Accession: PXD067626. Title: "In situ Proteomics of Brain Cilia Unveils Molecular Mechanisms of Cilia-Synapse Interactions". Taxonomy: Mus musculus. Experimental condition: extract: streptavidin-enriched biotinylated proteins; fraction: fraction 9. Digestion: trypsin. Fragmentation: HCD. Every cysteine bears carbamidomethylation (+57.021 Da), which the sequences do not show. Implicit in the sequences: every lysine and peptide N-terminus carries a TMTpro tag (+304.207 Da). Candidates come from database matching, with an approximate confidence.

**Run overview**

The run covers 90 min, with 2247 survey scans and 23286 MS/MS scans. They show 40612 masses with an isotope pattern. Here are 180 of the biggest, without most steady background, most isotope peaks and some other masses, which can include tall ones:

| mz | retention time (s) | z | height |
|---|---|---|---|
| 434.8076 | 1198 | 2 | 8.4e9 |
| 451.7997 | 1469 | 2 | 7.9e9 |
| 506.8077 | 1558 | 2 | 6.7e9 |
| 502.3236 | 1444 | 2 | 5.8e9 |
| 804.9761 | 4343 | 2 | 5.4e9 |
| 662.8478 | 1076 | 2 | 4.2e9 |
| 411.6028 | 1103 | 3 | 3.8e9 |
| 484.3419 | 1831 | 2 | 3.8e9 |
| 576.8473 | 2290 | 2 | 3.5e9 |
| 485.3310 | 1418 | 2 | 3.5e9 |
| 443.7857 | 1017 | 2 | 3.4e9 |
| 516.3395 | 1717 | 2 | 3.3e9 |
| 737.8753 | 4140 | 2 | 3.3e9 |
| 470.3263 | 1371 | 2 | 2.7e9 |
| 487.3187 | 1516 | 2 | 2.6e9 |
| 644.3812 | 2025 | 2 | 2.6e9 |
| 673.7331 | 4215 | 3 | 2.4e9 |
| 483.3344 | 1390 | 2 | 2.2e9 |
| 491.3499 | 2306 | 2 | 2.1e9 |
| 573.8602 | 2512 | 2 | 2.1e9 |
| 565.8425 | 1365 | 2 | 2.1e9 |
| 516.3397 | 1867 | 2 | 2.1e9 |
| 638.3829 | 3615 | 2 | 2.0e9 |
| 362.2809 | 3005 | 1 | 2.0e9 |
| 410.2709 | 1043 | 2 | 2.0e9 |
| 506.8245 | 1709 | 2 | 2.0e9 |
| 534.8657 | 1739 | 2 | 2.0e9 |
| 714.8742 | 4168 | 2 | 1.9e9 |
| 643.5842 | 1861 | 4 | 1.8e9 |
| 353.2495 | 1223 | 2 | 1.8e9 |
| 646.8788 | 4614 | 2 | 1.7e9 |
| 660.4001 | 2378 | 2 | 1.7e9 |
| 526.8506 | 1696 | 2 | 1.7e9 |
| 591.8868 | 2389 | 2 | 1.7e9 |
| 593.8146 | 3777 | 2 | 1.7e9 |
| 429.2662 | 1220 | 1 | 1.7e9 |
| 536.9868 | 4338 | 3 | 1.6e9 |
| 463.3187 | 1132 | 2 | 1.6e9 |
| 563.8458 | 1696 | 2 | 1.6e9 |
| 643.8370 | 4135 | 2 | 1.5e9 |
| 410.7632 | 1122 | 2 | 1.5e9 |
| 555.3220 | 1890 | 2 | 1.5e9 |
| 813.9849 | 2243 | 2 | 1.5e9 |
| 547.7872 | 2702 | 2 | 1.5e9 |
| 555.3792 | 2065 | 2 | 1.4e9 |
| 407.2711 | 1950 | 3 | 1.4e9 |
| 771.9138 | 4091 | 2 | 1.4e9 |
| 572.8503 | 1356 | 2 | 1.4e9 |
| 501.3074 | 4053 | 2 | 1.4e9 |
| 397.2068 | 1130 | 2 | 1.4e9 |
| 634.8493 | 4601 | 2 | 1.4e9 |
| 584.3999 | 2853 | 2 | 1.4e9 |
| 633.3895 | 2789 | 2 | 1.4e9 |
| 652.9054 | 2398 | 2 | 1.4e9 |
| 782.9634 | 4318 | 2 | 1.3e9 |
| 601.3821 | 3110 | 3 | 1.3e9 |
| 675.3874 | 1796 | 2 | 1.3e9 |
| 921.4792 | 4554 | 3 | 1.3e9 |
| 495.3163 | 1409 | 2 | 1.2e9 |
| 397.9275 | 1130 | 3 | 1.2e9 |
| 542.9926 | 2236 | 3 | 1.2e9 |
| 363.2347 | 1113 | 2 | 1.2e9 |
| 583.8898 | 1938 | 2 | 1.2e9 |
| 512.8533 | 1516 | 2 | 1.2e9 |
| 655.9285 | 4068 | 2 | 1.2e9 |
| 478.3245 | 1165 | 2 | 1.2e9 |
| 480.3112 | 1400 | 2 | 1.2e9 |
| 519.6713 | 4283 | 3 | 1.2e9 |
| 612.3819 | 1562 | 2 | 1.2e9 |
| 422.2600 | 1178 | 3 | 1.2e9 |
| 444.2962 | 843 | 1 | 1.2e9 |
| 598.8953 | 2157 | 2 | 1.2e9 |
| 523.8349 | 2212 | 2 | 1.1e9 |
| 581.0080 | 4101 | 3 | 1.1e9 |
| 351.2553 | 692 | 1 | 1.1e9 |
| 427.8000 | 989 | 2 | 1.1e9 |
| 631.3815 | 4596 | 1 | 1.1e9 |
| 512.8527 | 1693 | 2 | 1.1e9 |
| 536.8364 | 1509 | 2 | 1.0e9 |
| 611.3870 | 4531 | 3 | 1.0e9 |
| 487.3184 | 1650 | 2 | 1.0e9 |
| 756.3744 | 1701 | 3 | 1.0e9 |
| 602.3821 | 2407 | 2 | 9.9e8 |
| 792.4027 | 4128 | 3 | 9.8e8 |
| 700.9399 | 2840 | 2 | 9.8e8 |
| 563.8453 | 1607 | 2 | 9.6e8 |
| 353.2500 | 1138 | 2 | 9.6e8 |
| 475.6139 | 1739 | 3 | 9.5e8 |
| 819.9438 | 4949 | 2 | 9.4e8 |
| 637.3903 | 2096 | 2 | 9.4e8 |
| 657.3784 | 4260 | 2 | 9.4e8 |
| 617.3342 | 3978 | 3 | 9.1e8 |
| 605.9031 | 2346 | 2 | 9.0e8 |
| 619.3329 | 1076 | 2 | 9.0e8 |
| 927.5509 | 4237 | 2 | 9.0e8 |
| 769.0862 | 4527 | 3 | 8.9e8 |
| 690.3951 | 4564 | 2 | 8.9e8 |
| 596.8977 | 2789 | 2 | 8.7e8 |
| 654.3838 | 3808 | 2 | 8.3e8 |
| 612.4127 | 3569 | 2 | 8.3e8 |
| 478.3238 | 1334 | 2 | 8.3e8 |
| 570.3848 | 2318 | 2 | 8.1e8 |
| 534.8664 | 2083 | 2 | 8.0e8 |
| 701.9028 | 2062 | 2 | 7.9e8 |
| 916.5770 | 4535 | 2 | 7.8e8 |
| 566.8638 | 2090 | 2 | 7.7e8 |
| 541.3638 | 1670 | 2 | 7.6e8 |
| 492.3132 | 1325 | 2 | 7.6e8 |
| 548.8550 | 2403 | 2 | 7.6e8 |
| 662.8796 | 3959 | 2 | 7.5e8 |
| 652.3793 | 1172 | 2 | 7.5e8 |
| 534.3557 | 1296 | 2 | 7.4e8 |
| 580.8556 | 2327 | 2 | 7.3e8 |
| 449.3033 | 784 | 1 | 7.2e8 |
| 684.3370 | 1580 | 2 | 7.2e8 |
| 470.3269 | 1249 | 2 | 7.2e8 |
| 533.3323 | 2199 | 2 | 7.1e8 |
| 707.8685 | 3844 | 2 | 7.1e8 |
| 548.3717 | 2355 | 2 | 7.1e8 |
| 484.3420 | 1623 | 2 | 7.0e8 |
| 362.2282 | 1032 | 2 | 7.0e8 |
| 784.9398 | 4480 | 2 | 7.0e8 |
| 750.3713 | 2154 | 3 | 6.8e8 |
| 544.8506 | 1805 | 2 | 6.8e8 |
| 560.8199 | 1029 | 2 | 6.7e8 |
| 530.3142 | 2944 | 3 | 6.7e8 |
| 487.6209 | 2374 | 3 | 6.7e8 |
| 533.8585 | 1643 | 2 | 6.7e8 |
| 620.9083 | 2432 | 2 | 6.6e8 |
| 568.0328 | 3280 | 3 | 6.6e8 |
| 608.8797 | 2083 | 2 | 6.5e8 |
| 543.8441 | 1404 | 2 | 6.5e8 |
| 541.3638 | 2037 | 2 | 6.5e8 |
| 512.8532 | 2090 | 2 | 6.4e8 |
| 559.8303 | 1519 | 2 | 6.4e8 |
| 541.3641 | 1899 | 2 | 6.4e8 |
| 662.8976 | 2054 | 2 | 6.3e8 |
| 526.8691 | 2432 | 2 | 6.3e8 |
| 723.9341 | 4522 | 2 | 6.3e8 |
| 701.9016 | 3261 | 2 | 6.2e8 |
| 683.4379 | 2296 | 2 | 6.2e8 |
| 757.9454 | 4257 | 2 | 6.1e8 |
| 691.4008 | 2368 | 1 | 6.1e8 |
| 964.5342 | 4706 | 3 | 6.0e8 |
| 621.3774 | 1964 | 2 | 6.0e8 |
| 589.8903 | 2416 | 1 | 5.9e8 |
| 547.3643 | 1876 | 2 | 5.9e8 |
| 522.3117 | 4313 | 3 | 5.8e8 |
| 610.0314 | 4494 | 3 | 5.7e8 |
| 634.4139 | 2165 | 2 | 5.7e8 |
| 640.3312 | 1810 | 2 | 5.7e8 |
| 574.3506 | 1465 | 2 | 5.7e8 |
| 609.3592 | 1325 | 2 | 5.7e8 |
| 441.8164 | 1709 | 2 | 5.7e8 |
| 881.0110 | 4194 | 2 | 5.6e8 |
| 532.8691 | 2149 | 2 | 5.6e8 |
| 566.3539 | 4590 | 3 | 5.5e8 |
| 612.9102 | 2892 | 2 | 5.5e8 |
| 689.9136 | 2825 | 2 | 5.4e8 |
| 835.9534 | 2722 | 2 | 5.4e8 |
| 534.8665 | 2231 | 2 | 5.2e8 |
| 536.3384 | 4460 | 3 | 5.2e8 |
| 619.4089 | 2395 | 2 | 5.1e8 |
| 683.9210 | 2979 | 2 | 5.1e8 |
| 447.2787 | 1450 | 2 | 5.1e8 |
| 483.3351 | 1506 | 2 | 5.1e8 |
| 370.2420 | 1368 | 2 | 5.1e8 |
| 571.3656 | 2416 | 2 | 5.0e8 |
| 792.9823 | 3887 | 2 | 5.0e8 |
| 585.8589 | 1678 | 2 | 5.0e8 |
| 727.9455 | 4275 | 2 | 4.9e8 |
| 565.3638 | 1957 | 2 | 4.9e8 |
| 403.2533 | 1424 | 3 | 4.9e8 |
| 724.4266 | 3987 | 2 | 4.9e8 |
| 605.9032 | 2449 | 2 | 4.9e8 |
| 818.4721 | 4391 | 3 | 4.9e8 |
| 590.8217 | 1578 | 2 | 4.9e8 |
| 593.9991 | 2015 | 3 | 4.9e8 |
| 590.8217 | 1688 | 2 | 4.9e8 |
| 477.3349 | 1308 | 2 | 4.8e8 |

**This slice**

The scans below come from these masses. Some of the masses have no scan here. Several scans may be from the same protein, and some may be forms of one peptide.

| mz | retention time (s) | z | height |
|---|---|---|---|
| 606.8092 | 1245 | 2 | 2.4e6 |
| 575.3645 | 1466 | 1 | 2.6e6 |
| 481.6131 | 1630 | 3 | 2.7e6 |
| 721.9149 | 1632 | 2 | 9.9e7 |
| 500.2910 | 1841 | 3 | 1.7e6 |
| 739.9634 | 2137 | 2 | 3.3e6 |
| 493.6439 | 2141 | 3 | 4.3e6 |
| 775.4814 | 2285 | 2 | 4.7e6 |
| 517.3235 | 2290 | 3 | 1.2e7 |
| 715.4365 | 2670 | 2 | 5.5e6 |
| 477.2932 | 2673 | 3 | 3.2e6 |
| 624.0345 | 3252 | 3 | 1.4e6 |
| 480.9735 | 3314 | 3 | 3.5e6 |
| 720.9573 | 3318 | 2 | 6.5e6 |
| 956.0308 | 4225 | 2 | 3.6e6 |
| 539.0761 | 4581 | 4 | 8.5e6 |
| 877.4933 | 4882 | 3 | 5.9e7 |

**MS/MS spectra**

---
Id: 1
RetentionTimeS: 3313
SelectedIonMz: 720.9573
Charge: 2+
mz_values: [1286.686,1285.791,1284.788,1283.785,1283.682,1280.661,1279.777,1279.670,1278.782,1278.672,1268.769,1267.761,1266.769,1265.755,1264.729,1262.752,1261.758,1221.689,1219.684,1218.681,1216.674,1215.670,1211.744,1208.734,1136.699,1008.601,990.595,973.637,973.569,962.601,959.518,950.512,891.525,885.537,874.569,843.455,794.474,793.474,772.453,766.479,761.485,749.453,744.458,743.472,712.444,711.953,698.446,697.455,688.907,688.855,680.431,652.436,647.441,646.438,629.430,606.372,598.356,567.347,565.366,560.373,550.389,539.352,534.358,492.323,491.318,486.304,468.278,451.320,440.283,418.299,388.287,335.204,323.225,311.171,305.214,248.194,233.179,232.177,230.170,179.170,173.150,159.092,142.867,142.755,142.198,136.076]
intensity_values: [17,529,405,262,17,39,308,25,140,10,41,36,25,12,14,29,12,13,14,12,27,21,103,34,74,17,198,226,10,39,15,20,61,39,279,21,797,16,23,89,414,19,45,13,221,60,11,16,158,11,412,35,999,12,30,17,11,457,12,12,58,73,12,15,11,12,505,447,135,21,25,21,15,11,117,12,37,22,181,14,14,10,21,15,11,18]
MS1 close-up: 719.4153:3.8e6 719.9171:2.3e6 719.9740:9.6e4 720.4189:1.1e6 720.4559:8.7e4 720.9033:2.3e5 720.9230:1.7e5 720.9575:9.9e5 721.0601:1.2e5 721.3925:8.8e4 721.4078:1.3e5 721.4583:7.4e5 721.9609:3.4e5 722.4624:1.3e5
Peak annotations: {"451.32": "y1", "550.39": "y2", "647.44": "y3", "761.49": "y4", "874.57": "y5", "973.64": "y6", "468.28": "b1", "567.35": "b2", "680.43": "b3", "794.47": "b4", "891.53": "b5", "990.60": "b6", "629.43": "y3-H2O", "743.47": "y4-H2O", "744.46": "y4-NH3", "973.57": "b6-NH3", "440.28": "a1", "539.35": "a2", "652.44": "a3", "766.48": "a4", "962.60": "a6", "711.95": "precursor-H2O++", "712.44": "precursor-NH3++", "311.17": "internal-NPV", "136.08": "Imm-Y", "305.21": "intact tag"}
Proposed sequence: YVLNPVK
Match probability: 99%

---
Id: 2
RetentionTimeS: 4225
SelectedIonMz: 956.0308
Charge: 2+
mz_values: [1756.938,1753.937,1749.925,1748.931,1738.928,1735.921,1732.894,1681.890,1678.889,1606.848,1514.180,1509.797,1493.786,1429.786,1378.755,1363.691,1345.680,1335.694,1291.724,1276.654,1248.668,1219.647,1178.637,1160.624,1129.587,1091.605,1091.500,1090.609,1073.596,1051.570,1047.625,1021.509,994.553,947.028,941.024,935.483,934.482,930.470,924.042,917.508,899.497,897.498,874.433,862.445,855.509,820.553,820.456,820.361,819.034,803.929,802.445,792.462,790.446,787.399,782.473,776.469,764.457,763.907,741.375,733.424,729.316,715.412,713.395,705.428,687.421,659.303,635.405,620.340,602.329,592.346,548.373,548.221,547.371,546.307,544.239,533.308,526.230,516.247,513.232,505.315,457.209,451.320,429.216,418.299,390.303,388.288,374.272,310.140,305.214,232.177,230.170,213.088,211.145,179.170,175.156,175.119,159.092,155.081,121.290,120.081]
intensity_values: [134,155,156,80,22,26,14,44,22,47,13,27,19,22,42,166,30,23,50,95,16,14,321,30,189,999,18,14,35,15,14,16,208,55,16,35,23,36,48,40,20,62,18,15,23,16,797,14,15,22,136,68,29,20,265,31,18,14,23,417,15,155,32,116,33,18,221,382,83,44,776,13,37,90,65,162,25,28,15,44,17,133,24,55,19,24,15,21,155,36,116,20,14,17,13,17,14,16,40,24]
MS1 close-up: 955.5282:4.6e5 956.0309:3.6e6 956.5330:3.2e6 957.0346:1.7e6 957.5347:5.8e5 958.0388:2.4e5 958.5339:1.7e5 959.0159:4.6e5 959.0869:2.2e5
Peak annotations: {"451.32": "y1", "548.37": "y2", "635.41": "y3", "782.47": "y4", "897.50": "y5", "994.55": "y6", "1091.61": "y7", "546.31": "y7++", "1178.64": "y8", "1291.72": "y9", "1378.76": "y10", "1509.80": "y11", "533.31": "b2", "620.34": "b3", "733.42": "b4", "820.46": "b5", "917.51": "b6", "1129.59": "b8", "1276.65": "b9", "1363.69": "b10", "764.46": "y4-H2O", "1073.60": "y7-H2O", "1160.62": "y8-H2O", "602.33": "b3-H2O", "715.41": "b4-H2O", "802.45": "b5-H2O", "899.50": "b6-H2O", "1345.68": "b10-H2O", "374.27": "a1", "505.32": "a2", "592.35": "a3", "705.43": "a4", "792.46": "a5", "1248.67": "a9", "1335.69": "a10", "947.03": "precursor-H2O++", "213.09": "internal-PD", "310.14": "internal-PPD", "457.21": "internal-PPDF", "544.24": "internal-PPDFS", "120.08": "Imm-F", "305.21": "intact tag"}
Proposed sequence: PMSISPPDFSPK
Match probability: 99%

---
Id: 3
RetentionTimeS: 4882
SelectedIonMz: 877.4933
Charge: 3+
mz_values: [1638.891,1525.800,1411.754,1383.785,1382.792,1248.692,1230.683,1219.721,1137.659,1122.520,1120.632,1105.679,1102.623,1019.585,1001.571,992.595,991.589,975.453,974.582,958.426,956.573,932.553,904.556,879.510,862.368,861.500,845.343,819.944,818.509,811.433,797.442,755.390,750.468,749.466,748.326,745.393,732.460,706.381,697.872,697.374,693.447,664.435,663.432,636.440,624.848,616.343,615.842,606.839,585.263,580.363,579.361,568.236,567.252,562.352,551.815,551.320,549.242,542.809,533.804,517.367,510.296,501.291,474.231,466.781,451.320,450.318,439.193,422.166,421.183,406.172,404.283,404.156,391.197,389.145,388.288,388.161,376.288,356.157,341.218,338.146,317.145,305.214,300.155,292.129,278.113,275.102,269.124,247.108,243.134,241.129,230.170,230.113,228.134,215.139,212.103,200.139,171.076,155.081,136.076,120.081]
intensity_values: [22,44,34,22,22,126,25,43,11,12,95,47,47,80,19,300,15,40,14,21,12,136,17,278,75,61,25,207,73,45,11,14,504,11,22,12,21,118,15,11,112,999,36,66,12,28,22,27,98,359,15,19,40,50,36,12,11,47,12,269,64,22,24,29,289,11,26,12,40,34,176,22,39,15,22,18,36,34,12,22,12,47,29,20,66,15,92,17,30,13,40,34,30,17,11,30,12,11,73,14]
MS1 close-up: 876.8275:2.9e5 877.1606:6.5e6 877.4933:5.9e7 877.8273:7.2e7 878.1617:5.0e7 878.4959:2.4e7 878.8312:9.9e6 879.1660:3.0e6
Peak annotations: {"451.32": "y1", "580.36": "y2", "693.45": "y3", "750.47": "y4", "879.51": "y5", "992.60": "y6", "1105.68": "y7", "1219.72": "y8", "1382.79": "y9", "404.28": "b1", "517.37": "b2", "664.44": "b3", "818.51": "b5", "932.55": "b6", "1019.59": "b7", "1120.63": "b8", "1248.69": "b9", "1411.75": "b10", "1525.80": "b11", "1638.89": "b12", "562.35": "y2-H2O", "732.46": "y4-H2O", "861.50": "y5-H2O", "974.58": "y6-H2O", "797.44": "y11-H2O++", "1001.57": "b7-H2O", "1102.62": "b8-H2O", "1230.68": "b9-H2O", "376.29": "a1", "636.44": "a3", "904.56": "a6", "991.59": "a7", "155.08": "internal-PG", "200.14": "internal-NI-CO", "212.10": "internal-TQ-H2O", "215.14": "internal-LE-CO", "228.13": "internal-NI", "230.11": "internal-TQ", "243.13": "internal-LE", "269.12": "internal-PGN", "278.11": "internal-YN", "292.13": "internal-QY", "300.16": "internal-LEG", "317.15": "internal-STQ", "341.22": "internal-NIL", "356.16": "internal-PGNS", "391.20": "internal-YNI", "406.17": "internal-QYN", "585.26": "internal-PGNSTQ", "120.08": "Imm-F", "136.08": "Imm-Y", "305.21": "intact tag", "1383.79": "y9 13C"}
Proposed sequence: VLFPGNSTQYNILEGLEK
Match probability: 99%

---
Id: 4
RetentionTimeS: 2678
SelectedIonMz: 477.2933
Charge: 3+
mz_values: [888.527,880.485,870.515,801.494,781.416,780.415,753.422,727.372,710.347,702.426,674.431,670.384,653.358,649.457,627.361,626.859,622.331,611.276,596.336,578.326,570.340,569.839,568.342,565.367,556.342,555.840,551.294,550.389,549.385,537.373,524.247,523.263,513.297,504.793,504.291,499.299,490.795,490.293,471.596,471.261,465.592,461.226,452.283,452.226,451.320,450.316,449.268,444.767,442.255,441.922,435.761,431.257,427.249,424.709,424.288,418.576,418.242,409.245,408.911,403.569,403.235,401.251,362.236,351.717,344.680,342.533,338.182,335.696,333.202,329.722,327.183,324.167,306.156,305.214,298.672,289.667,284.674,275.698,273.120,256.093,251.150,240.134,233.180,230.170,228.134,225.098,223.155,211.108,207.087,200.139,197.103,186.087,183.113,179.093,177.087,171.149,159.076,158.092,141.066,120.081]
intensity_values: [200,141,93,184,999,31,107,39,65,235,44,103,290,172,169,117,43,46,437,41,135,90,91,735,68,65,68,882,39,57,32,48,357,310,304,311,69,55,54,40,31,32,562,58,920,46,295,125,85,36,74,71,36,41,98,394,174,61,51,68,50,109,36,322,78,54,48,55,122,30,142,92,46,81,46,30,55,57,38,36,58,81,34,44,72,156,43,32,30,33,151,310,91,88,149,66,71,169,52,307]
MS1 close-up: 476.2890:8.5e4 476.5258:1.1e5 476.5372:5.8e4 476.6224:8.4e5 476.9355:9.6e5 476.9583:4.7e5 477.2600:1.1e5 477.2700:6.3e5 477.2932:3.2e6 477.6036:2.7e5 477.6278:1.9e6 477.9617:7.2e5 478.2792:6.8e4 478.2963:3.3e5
Peak annotations: {"451.32": "y1", "550.39": "y2", "275.70": "y2++", "649.46": "y3", "362.24": "b1", "449.27": "b2", "596.34": "b3", "653.36": "b4", "781.42": "b5", "880.49": "b6", "431.26": "b2-H2O", "578.33": "b3-H2O", "568.34": "a3", "753.42": "a5", "120.08": "Imm-F", "305.21": "intact tag"}
Proposed sequence: GSFGQVVK
Match probability: 99%

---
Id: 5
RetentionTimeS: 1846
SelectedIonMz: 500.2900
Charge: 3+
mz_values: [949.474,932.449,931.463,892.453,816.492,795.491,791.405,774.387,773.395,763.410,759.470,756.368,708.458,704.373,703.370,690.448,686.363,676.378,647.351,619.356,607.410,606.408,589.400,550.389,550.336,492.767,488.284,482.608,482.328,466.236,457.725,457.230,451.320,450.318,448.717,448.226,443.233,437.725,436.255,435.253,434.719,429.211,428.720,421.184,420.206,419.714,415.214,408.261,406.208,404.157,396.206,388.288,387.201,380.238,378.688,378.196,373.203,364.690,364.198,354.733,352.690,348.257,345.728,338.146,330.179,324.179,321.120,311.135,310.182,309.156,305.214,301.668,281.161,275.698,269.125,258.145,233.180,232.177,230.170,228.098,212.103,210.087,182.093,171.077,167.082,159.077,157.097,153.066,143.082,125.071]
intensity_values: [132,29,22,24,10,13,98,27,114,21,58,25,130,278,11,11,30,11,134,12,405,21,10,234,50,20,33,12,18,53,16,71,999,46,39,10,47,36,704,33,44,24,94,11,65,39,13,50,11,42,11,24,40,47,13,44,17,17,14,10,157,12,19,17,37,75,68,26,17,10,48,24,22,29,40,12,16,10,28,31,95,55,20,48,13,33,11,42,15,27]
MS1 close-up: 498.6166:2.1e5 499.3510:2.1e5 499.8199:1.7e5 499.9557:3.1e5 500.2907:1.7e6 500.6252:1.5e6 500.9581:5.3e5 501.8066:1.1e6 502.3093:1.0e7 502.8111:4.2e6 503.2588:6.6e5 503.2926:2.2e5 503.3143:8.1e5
Peak annotations: {"451.32": "y1", "550.39": "y2", "275.70": "y2++", "607.41": "y3", "708.46": "y4", "354.73": "y4++", "795.49": "y5", "436.26": "b1", "647.35": "b3", "704.37": "b4", "791.41": "b5", "892.45": "b6", "949.47": "b7", "589.40": "y3-H2O", "690.45": "y4-H2O", "345.73": "y4-H2O++", "686.36": "b4-H2O", "773.40": "b5-H2O", "931.46": "b7-H2O", "932.45": "b7-NH3", "408.26": "a1", "619.36": "a3", "676.38": "a4", "763.41": "a5", "157.10": "internal-GV", "159.08": "internal-TG", "212.10": "internal-PN", "258.15": "internal-TGV", "269.13": "internal-PNG", "305.21": "intact tag"}
Proposed sequence: MPNGSTGVK
Match probability: 99%

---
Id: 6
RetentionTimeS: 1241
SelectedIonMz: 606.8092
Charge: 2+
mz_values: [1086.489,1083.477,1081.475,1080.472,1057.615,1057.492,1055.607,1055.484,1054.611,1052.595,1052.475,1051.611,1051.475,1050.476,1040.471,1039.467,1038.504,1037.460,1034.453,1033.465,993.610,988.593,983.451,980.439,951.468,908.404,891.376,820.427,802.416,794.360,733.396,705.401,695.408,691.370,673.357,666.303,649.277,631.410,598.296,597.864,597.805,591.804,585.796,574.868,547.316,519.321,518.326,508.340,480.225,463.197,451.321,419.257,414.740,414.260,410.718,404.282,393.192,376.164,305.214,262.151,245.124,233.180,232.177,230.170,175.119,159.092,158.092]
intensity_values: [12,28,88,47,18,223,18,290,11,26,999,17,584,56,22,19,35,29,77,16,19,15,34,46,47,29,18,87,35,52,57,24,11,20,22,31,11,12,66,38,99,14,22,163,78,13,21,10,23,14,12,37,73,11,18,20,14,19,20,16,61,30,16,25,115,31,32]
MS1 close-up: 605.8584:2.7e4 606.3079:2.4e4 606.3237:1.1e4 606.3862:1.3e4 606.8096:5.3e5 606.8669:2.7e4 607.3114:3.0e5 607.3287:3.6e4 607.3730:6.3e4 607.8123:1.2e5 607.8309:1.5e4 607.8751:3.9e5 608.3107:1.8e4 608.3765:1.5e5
Peak annotations: {"175.12": "y1", "262.15": "y2", "393.19": "y3", "480.23": "y4", "666.30": "y5", "794.36": "y6", "419.26": "b1", "547.32": "b2", "733.40": "b3", "820.43": "b4", "951.47": "b5", "1038.50": "b6", "158.09": "y1-NH3", "245.12": "y2-NH3", "376.16": "y3-NH3", "463.20": "y4-NH3", "649.28": "y5-NH3", "802.42": "b4-H2O", "519.32": "a2", "705.40": "a3", "597.81": "precursor-H2O++", "598.30": "precursor-NH3++", "159.09": "Imm-W", "305.21": "intact tag"}
Proposed sequence: NQWSMSR
Match probability: 99%

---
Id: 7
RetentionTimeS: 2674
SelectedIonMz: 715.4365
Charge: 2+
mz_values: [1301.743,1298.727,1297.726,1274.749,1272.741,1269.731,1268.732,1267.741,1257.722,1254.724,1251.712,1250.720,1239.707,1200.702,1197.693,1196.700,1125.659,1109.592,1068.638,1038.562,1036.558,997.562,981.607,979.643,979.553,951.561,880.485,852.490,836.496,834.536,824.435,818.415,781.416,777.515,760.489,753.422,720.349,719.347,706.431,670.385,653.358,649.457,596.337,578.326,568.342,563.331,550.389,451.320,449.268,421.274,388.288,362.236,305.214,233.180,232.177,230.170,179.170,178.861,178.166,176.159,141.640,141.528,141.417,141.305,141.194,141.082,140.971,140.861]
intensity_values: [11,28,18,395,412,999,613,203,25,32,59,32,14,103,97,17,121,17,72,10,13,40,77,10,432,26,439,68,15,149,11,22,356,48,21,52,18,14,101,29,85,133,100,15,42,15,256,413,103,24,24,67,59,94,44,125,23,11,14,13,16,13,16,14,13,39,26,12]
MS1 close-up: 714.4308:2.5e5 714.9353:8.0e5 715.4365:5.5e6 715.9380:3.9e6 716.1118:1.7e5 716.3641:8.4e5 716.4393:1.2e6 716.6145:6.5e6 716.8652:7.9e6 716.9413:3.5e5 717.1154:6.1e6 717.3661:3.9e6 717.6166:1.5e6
Same neutral mass as scan 4, at another charge and at about the same time. Shared peaks include scan 4's b2, b3, b4, b5, b6, y1, y2 and y3.
Peak annotations: {"451.32": "y1", "550.39": "y2", "649.46": "y3", "777.52": "y4", "834.54": "y5", "981.61": "y6", "1068.64": "y7", "362.24": "b1", "449.27": "b2", "596.34": "b3", "653.36": "b4", "781.42": "b5", "880.49": "b6", "979.55": "b7", "760.49": "y4-NH3", "578.33": "b3-H2O", "421.27": "a2", "568.34": "a3", "753.42": "a5", "852.49": "a6", "951.56": "a7", "706.43": "precursor-H2O++", "305.21": "intact tag"}
Proposed sequence: GSFGQVVK
Match probability: 99%

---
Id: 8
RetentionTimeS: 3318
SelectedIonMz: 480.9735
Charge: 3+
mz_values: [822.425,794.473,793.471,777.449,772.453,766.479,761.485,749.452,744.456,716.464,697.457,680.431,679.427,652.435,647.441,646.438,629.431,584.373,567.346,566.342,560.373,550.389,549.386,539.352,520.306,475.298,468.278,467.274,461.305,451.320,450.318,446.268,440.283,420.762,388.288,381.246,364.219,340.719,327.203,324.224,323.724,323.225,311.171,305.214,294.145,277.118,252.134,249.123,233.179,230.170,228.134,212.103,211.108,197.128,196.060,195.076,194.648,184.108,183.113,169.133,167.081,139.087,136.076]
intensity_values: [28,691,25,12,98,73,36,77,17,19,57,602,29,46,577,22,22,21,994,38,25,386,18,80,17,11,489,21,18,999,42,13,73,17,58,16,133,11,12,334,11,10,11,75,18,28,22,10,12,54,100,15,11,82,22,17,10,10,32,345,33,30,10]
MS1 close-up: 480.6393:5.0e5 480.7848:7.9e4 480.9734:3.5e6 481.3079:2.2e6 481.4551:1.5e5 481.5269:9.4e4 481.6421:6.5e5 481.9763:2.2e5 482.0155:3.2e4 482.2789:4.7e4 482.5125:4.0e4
The same neutral mass as scan 1, at another charge and at about the same time. Recurring here: scan 1's b1, b2, b3, b4, y1, y2, y3 and y4.
Peak annotations: {"451.32": "y1", "550.39": "y2", "647.44": "y3", "324.22": "y3++", "761.49": "y4", "381.25": "y4++", "468.28": "b1", "567.35": "b2", "680.43": "b3", "794.47": "b4", "629.43": "y3-H2O", "744.46": "y4-NH3", "777.45": "b4-NH3", "440.28": "a1", "539.35": "a2", "652.44": "a3", "766.48": "a4", "475.30": "precursor-NH3+++", "169.13": "internal-PV-CO", "184.11": "internal-NP-CO", "197.13": "internal-PV", "212.10": "internal-NP", "228.13": "internal-LN", "311.17": "internal-NPV", "327.20": "internal-VLN", "136.08": "Imm-Y", "305.21": "intact tag"}
Proposed sequence: YVLNPVK
Match probability: 99%

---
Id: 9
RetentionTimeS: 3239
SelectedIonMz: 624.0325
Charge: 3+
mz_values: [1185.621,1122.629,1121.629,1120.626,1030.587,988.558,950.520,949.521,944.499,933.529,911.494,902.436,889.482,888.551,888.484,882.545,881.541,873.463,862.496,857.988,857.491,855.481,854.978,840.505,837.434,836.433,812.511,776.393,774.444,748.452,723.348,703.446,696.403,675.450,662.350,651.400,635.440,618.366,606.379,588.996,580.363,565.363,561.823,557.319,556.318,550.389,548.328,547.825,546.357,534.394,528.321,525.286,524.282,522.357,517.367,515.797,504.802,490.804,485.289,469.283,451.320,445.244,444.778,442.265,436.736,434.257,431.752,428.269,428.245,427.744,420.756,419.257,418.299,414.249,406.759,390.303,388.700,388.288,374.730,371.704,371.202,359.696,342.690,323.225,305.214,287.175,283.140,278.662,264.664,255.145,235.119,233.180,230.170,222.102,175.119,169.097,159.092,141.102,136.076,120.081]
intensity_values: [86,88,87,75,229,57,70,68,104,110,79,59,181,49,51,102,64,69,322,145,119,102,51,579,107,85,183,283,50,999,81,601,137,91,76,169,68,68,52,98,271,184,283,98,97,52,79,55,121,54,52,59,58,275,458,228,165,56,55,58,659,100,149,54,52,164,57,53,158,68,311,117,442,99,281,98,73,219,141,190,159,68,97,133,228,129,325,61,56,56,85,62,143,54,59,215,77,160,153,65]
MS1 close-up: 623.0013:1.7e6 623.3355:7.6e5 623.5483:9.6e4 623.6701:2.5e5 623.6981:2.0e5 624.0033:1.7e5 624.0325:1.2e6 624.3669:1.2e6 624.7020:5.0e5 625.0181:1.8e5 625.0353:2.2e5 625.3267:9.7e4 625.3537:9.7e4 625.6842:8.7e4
Peak annotations: {"451.32": "y1", "580.36": "y2", "651.40": "y3", "748.45": "y4", "374.73": "y4++", "862.50": "y5", "431.75": "y5++", "933.53": "y6", "1030.59": "y7", "515.80": "y7++", "418.30": "b1", "517.37": "b2", "703.45": "b3", "840.51": "b4", "420.76": "b4++", "469.28": "b5++", "504.80": "b6++", "1122.63": "b7", "561.82": "b7++", "390.30": "a1", "675.45": "a3", "812.51": "a4", "141.10": "internal-PA-CO", "169.10": "internal-PA", "235.12": "internal-HP", "283.14": "internal-PAN", "159.09": "Imm-W", "305.21": "intact tag"}
Proposed sequence: IVWHPANPAEK
Match probability: 99%

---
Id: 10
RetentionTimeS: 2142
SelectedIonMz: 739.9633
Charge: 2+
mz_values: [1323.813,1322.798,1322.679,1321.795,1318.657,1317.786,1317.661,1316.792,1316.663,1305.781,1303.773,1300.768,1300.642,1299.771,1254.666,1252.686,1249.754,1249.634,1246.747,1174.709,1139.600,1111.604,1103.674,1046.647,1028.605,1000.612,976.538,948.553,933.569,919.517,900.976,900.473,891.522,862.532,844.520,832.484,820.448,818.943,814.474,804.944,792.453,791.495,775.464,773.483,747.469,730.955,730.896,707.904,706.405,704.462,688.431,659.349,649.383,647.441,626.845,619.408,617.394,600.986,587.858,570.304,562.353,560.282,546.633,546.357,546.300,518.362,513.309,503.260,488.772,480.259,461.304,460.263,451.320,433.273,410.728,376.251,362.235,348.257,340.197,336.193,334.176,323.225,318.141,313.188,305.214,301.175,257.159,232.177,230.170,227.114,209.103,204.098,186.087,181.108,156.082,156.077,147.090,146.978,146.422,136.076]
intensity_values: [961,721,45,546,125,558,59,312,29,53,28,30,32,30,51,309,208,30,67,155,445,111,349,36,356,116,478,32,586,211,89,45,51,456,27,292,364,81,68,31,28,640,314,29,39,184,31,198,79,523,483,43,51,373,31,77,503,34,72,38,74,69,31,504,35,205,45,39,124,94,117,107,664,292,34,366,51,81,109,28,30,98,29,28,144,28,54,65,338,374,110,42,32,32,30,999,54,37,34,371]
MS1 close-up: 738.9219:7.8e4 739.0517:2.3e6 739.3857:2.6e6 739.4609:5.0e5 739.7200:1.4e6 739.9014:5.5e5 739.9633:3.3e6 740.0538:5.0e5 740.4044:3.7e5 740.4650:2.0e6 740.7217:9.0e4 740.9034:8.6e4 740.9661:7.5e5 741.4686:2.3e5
Peak annotations: {"451.32": "y1", "647.44": "y3", "704.46": "y4", "791.50": "y5", "862.53": "y6", "933.57": "y7", "1046.65": "y8", "1103.67": "y9", "376.25": "b1", "433.27": "b2", "546.36": "b3", "617.39": "b4", "688.43": "b5", "775.46": "b6", "832.48": "b7", "1028.61": "b9", "773.48": "y5-H2O", "844.52": "y6-H2O", "814.47": "b7-H2O", "348.26": "a1", "518.36": "a3", "747.47": "a6", "1000.61": "a9", "730.96": "precursor-H2O++", "313.19": "internal-GIAA", "305.21": "intact tag"}
Proposed sequence: AGIAASGPVK
Match probability: 99%

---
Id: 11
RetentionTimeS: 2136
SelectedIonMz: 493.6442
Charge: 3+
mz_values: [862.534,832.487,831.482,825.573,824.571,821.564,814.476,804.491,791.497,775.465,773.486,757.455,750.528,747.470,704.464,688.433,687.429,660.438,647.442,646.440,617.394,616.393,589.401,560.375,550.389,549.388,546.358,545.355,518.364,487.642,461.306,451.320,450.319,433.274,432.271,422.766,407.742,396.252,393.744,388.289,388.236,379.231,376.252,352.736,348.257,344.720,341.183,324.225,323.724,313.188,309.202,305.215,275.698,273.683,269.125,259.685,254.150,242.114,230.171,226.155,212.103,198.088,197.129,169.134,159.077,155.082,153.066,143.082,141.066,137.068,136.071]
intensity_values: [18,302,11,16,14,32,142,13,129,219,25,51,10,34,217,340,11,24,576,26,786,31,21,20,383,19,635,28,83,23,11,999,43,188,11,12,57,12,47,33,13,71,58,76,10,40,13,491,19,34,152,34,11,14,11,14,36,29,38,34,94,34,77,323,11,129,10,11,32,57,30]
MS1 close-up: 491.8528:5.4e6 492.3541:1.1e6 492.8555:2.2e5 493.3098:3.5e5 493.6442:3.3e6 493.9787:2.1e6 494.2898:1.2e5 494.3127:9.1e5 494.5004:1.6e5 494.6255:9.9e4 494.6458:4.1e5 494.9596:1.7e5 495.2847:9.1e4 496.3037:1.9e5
The same neutral mass as scan 10, in a different charge state and at about the same time. Recurring here: that scan's b5, b6, b7, y1, y3, y4, y5 and y6.
Peak annotations: {"451.32": "y1", "550.39": "y2", "275.70": "y2++", "647.44": "y3", "324.23": "y3++", "704.46": "y4", "352.74": "y4++", "791.50": "y5", "396.25": "y5++", "862.53": "y6", "376.25": "b1", "433.27": "b2", "546.36": "b3", "617.39": "b4", "688.43": "b5", "775.47": "b6", "832.49": "b7", "773.49": "y5-H2O", "422.77": "y6-H2O++", "757.46": "b6-H2O", "814.48": "b7-H2O", "348.26": "a1", "518.36": "a3", "589.40": "a4", "660.44": "a5", "747.47": "a6", "804.49": "a7", "487.64": "precursor-H2O+++", "141.07": "internal-AS-H2O", "143.08": "internal-AA", "155.08": "internal-GP", "159.08": "internal-AS", "169.13": "internal-PV-CO", "197.13": "internal-PV", "242.11": "internal-SGP", "254.15": "internal-GPV", "313.19": "internal-GIAA", "341.18": "internal-SGPV", "305.22": "intact tag"}
Proposed sequence: AGIAASGPVK
Match probability: 99%

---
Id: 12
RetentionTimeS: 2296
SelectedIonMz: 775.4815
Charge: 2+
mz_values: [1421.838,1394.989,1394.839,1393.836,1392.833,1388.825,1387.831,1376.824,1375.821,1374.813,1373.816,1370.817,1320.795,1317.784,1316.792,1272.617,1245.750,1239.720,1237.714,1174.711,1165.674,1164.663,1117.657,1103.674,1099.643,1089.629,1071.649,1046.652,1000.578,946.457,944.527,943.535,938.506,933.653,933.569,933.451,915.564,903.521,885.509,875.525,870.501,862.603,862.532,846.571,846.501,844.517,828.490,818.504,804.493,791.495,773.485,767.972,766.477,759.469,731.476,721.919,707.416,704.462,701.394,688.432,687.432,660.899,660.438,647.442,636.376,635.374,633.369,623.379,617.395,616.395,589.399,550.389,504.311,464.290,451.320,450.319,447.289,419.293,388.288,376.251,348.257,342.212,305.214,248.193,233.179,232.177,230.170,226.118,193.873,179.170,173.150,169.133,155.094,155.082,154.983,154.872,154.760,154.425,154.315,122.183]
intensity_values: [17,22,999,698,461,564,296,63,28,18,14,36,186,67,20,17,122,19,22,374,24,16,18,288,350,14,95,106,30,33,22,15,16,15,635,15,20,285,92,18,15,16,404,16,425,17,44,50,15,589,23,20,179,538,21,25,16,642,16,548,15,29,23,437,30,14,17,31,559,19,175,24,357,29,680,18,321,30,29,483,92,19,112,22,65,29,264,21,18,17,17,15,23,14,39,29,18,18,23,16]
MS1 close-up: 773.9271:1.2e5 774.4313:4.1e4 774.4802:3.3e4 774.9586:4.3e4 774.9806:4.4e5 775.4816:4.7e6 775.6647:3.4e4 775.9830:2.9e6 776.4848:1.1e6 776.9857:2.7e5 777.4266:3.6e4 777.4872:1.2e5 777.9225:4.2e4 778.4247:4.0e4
Relative to scan 10, this peptide measures about 71.04 Da heavier. The peaks in common include scan 10's y1, y3, y4, y5, y6, y7, y8 and y9. Moved by the same mass: that scan's b2 to 504.31 (b3 here), b3 to 617.40 (b4 here), b4 to 688.43 (b5 here), b5 to 759.47 (b6 here), b6 to 846.50 (b7 here).
Peak annotations: {"451.32": "y1", "550.39": "y2", "647.44": "y3", "704.46": "y4", "791.50": "y5", "862.53": "y6", "933.57": "y7", "1046.65": "y8", "1103.67": "y9", "1174.71": "y10", "376.25": "b1", "447.29": "b2", "504.31": "b3", "617.40": "b4", "688.43": "b5", "759.47": "b6", "846.50": "b7", "903.52": "b8", "1000.58": "b9", "1099.64": "b10", "687.43": "y4-NH3", "773.49": "y5-H2O", "844.52": "y6-H2O", "915.56": "y7-H2O", "828.49": "b7-H2O", "885.51": "b8-H2O", "348.26": "a1", "419.29": "a2", "589.40": "a4", "660.44": "a5", "731.48": "a6", "818.50": "a7", "875.53": "a8", "1071.65": "a10", "766.48": "precursor-H2O++", "155.08": "internal-GP", "305.21": "intact tag"}
Proposed sequence: AAGIAASGPVK
Match probability: 99%

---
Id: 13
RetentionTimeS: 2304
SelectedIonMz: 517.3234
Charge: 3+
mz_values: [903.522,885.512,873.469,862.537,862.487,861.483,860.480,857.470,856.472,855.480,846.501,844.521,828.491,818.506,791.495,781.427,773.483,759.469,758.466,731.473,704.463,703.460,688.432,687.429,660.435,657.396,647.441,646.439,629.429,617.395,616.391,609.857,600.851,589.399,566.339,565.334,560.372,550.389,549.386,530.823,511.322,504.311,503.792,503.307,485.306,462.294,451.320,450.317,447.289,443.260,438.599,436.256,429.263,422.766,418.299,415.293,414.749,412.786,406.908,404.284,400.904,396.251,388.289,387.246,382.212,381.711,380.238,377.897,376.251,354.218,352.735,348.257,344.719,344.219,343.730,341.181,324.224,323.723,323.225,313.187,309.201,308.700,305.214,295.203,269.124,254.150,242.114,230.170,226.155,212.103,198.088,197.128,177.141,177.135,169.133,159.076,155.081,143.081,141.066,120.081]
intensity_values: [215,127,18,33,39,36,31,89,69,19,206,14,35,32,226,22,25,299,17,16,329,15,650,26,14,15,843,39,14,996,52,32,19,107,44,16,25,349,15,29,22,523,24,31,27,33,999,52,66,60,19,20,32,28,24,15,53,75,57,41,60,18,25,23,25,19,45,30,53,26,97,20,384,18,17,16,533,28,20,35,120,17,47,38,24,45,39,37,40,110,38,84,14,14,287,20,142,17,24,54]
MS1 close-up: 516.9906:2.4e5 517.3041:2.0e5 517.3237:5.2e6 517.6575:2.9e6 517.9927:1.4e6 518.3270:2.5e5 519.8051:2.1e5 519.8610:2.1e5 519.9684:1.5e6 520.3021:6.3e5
Same neutral mass as scan 12, in a different charge state and at about the same time. Recurring here: that scan's b7, b8, y1, y2, y3, y4, y5 and y6.
Peak annotations: {"451.32": "y1", "550.39": "y2", "647.44": "y3", "324.22": "y3++", "704.46": "y4", "352.74": "y4++", "791.50": "y5", "396.25": "y5++", "862.54": "y6", "376.25": "b1", "447.29": "b2", "504.31": "b3", "617.40": "b4", "688.43": "b5", "759.47": "b6", "846.50": "b7", "903.52": "b8", "629.43": "y3-H2O", "344.22": "y4-NH3++", "773.48": "y5-H2O", "387.25": "y5-H2O++", "844.52": "y6-H2O", "422.77": "y6-H2O++", "828.49": "b7-H2O", "885.51": "b8-H2O", "348.26": "a1", "589.40": "a4", "660.44": "a5", "731.47": "a6", "818.51": "a7", "511.32": "precursor-H2O+++", "141.07": "internal-AS-H2O", "143.08": "internal-AA", "155.08": "internal-GP", "159.08": "internal-AS", "169.13": "internal-PV-CO", "197.13": "internal-PV", "242.11": "internal-SGP", "254.15": "internal-GPV", "313.19": "internal-AGIA", "341.18": "internal-SGPV", "305.21": "intact tag"}
Proposed sequence: AAGIAASGPVK
Match probability: 99%

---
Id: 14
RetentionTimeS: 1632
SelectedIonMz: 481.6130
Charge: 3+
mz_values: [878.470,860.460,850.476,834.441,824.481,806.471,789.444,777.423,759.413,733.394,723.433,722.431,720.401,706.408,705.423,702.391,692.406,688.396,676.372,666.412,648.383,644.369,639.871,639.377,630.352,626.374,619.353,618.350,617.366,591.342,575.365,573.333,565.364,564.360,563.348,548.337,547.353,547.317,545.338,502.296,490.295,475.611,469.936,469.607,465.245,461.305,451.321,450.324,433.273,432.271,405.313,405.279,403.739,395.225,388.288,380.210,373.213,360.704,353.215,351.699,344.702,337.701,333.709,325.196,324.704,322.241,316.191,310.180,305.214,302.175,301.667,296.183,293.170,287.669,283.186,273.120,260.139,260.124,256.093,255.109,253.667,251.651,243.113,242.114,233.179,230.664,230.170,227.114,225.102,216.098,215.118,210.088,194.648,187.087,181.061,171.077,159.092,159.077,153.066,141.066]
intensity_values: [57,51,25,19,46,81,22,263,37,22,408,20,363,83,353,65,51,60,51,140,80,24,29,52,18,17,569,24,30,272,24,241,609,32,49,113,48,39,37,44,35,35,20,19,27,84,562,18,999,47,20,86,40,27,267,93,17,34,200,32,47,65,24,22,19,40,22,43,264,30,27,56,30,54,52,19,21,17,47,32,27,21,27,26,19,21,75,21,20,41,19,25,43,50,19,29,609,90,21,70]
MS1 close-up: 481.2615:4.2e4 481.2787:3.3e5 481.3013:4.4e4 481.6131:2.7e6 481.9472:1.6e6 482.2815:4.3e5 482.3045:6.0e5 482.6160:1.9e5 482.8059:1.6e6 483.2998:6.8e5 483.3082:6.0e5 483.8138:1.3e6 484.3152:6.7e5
Peak annotations: {"451.32": "y1", "565.36": "y2", "283.19": "y2++", "666.41": "y3", "333.71": "y3++", "723.43": "y4", "824.48": "y5", "433.27": "b1", "619.35": "b2", "720.40": "b3", "777.42": "b4", "878.47": "b5", "547.35": "y2-H2O", "548.34": "y2-NH3", "324.70": "y3-H2O++", "325.20": "y3-NH3++", "705.42": "y4-H2O", "706.41": "y4-NH3", "353.22": "y4-H2O++", "806.47": "y5-H2O", "403.74": "y5-H2O++", "702.39": "b3-H2O", "759.41": "b4-H2O", "860.46": "b5-H2O", "405.28": "a1", "692.41": "a3", "850.48": "a5", "475.61": "precursor-H2O+++", "141.07": "internal-TG-H2O", "159.08": "internal-TG", "216.10": "internal-TN", "242.11": "internal-TGT-H2O", "255.11": "internal-GTN-H2O", "260.12": "internal-TGT", "273.12": "internal-GTN", "159.09": "Imm-W", "305.21": "intact tag"}
Proposed sequence: QWTGTNK
Match probability: 99%

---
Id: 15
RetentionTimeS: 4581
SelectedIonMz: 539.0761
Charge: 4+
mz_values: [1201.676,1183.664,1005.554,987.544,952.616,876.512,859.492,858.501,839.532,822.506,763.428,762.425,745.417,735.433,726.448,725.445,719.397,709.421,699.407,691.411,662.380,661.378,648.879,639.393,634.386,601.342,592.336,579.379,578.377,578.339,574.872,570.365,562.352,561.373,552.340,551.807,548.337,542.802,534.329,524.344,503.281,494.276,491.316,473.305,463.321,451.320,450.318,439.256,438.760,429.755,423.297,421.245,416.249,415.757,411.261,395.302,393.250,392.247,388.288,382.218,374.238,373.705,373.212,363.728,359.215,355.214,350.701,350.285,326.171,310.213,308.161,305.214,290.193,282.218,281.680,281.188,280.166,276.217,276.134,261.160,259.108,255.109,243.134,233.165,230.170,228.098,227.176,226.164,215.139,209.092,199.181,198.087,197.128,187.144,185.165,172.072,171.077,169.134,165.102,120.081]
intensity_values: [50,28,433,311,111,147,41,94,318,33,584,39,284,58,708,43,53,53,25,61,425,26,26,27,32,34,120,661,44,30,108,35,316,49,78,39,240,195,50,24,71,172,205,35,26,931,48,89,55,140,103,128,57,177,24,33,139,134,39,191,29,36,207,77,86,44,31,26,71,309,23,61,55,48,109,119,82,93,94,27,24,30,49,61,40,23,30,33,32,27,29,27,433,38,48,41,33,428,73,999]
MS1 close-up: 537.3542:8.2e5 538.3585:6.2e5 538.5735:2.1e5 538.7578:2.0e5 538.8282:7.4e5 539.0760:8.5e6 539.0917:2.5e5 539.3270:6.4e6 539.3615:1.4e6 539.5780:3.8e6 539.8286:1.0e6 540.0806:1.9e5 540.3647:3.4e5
Peak annotations: {"451.32": "y1", "226.16": "y1++", "579.38": "y2", "290.19": "y2++", "726.45": "y3", "363.73": "y3++", "839.53": "y4", "952.62": "y5", "574.87": "y7++", "639.39": "y8++", "392.25": "b1", "491.32": "b2", "548.34": "b3", "662.38": "b4", "763.43": "b5", "876.51": "b6", "1005.55": "b7", "1201.68": "b9", "562.35": "y2-NH3", "281.68": "y2-NH3++", "709.42": "y3-NH3", "355.21": "y3-NH3++", "822.51": "y4-NH3", "473.31": "b2-H2O", "745.42": "b5-H2O", "858.50": "b6-H2O", "859.49": "b6-NH3", "987.54": "b7-H2O", "1183.66": "b9-H2O", "463.32": "a2", "634.39": "a4", "735.43": "a5", "169.13": "internal-PV-CO", "172.07": "internal-GN", "187.14": "internal-TI-CO", "197.13": "internal-PV", "199.18": "internal-IL-CO", "215.14": "internal-TI", "227.18": "internal-IL", "233.17": "internal-LF-CO", "243.13": "internal-IE", "261.16": "internal-LF", "276.13": "internal-FQ", "308.16": "internal-EPV-H2O", "310.21": "internal-PVI", "326.17": "internal-EPV", "423.30": "internal-PVIL", "439.26": "internal-IEPV", "570.37": "internal-PVILF", "120.08": "Imm-F", "305.21": "intact tag"}
Proposed sequence: SVGNTIEPVILFQK
Match probability: 99%

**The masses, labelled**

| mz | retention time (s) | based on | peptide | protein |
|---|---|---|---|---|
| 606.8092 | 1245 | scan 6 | NQWSMSR | Xpo7 |
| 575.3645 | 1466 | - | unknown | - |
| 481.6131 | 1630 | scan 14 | QWTGTNK | Map1b |
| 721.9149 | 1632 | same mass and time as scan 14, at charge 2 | QWTGTNK | Map1b |
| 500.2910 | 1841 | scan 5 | MPNGSTGVK | Hspa4l |
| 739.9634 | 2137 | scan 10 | AGIAASGPVK | Map1b |
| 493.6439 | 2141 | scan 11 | AGIAASGPVK | Map1b |
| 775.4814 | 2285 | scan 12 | AAGIAASGPVK | Map1b |
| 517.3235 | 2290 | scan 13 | AAGIAASGPVK | Map1b |
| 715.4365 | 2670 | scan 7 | GSFGQVVK | Dyrk1a (or a close relative) |
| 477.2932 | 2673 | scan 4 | GSFGQVVK | Dyrk1a (or a close relative) |
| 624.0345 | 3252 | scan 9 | IVWHPANPAEK | Map1b |
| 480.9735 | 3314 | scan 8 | YVLNPVK | Map1b (or a close relative) |
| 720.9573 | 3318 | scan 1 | YVLNPVK | Map1b (or a close relative) |
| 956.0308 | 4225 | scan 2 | PMSISPPDFSPK | Map1b |
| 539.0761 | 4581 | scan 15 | SVGNTIEPVILFQK | Map1b |
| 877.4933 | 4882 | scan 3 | VLFPGNSTQYNILEGLEK | Map1b |

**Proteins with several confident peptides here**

- Scans 1, 2, 3, 8, 9, 10, 11, 12, 13, 14 and 15: 8 peptides of Microtubule-associated protein 1B (Map1b, P14873). These scans cover residues 401-414, 423-429, 440-446, 473-483, 487-504, 808-818 and 1612-1623 of its 2464 residues. 1 of the peptides could also come from a close relative.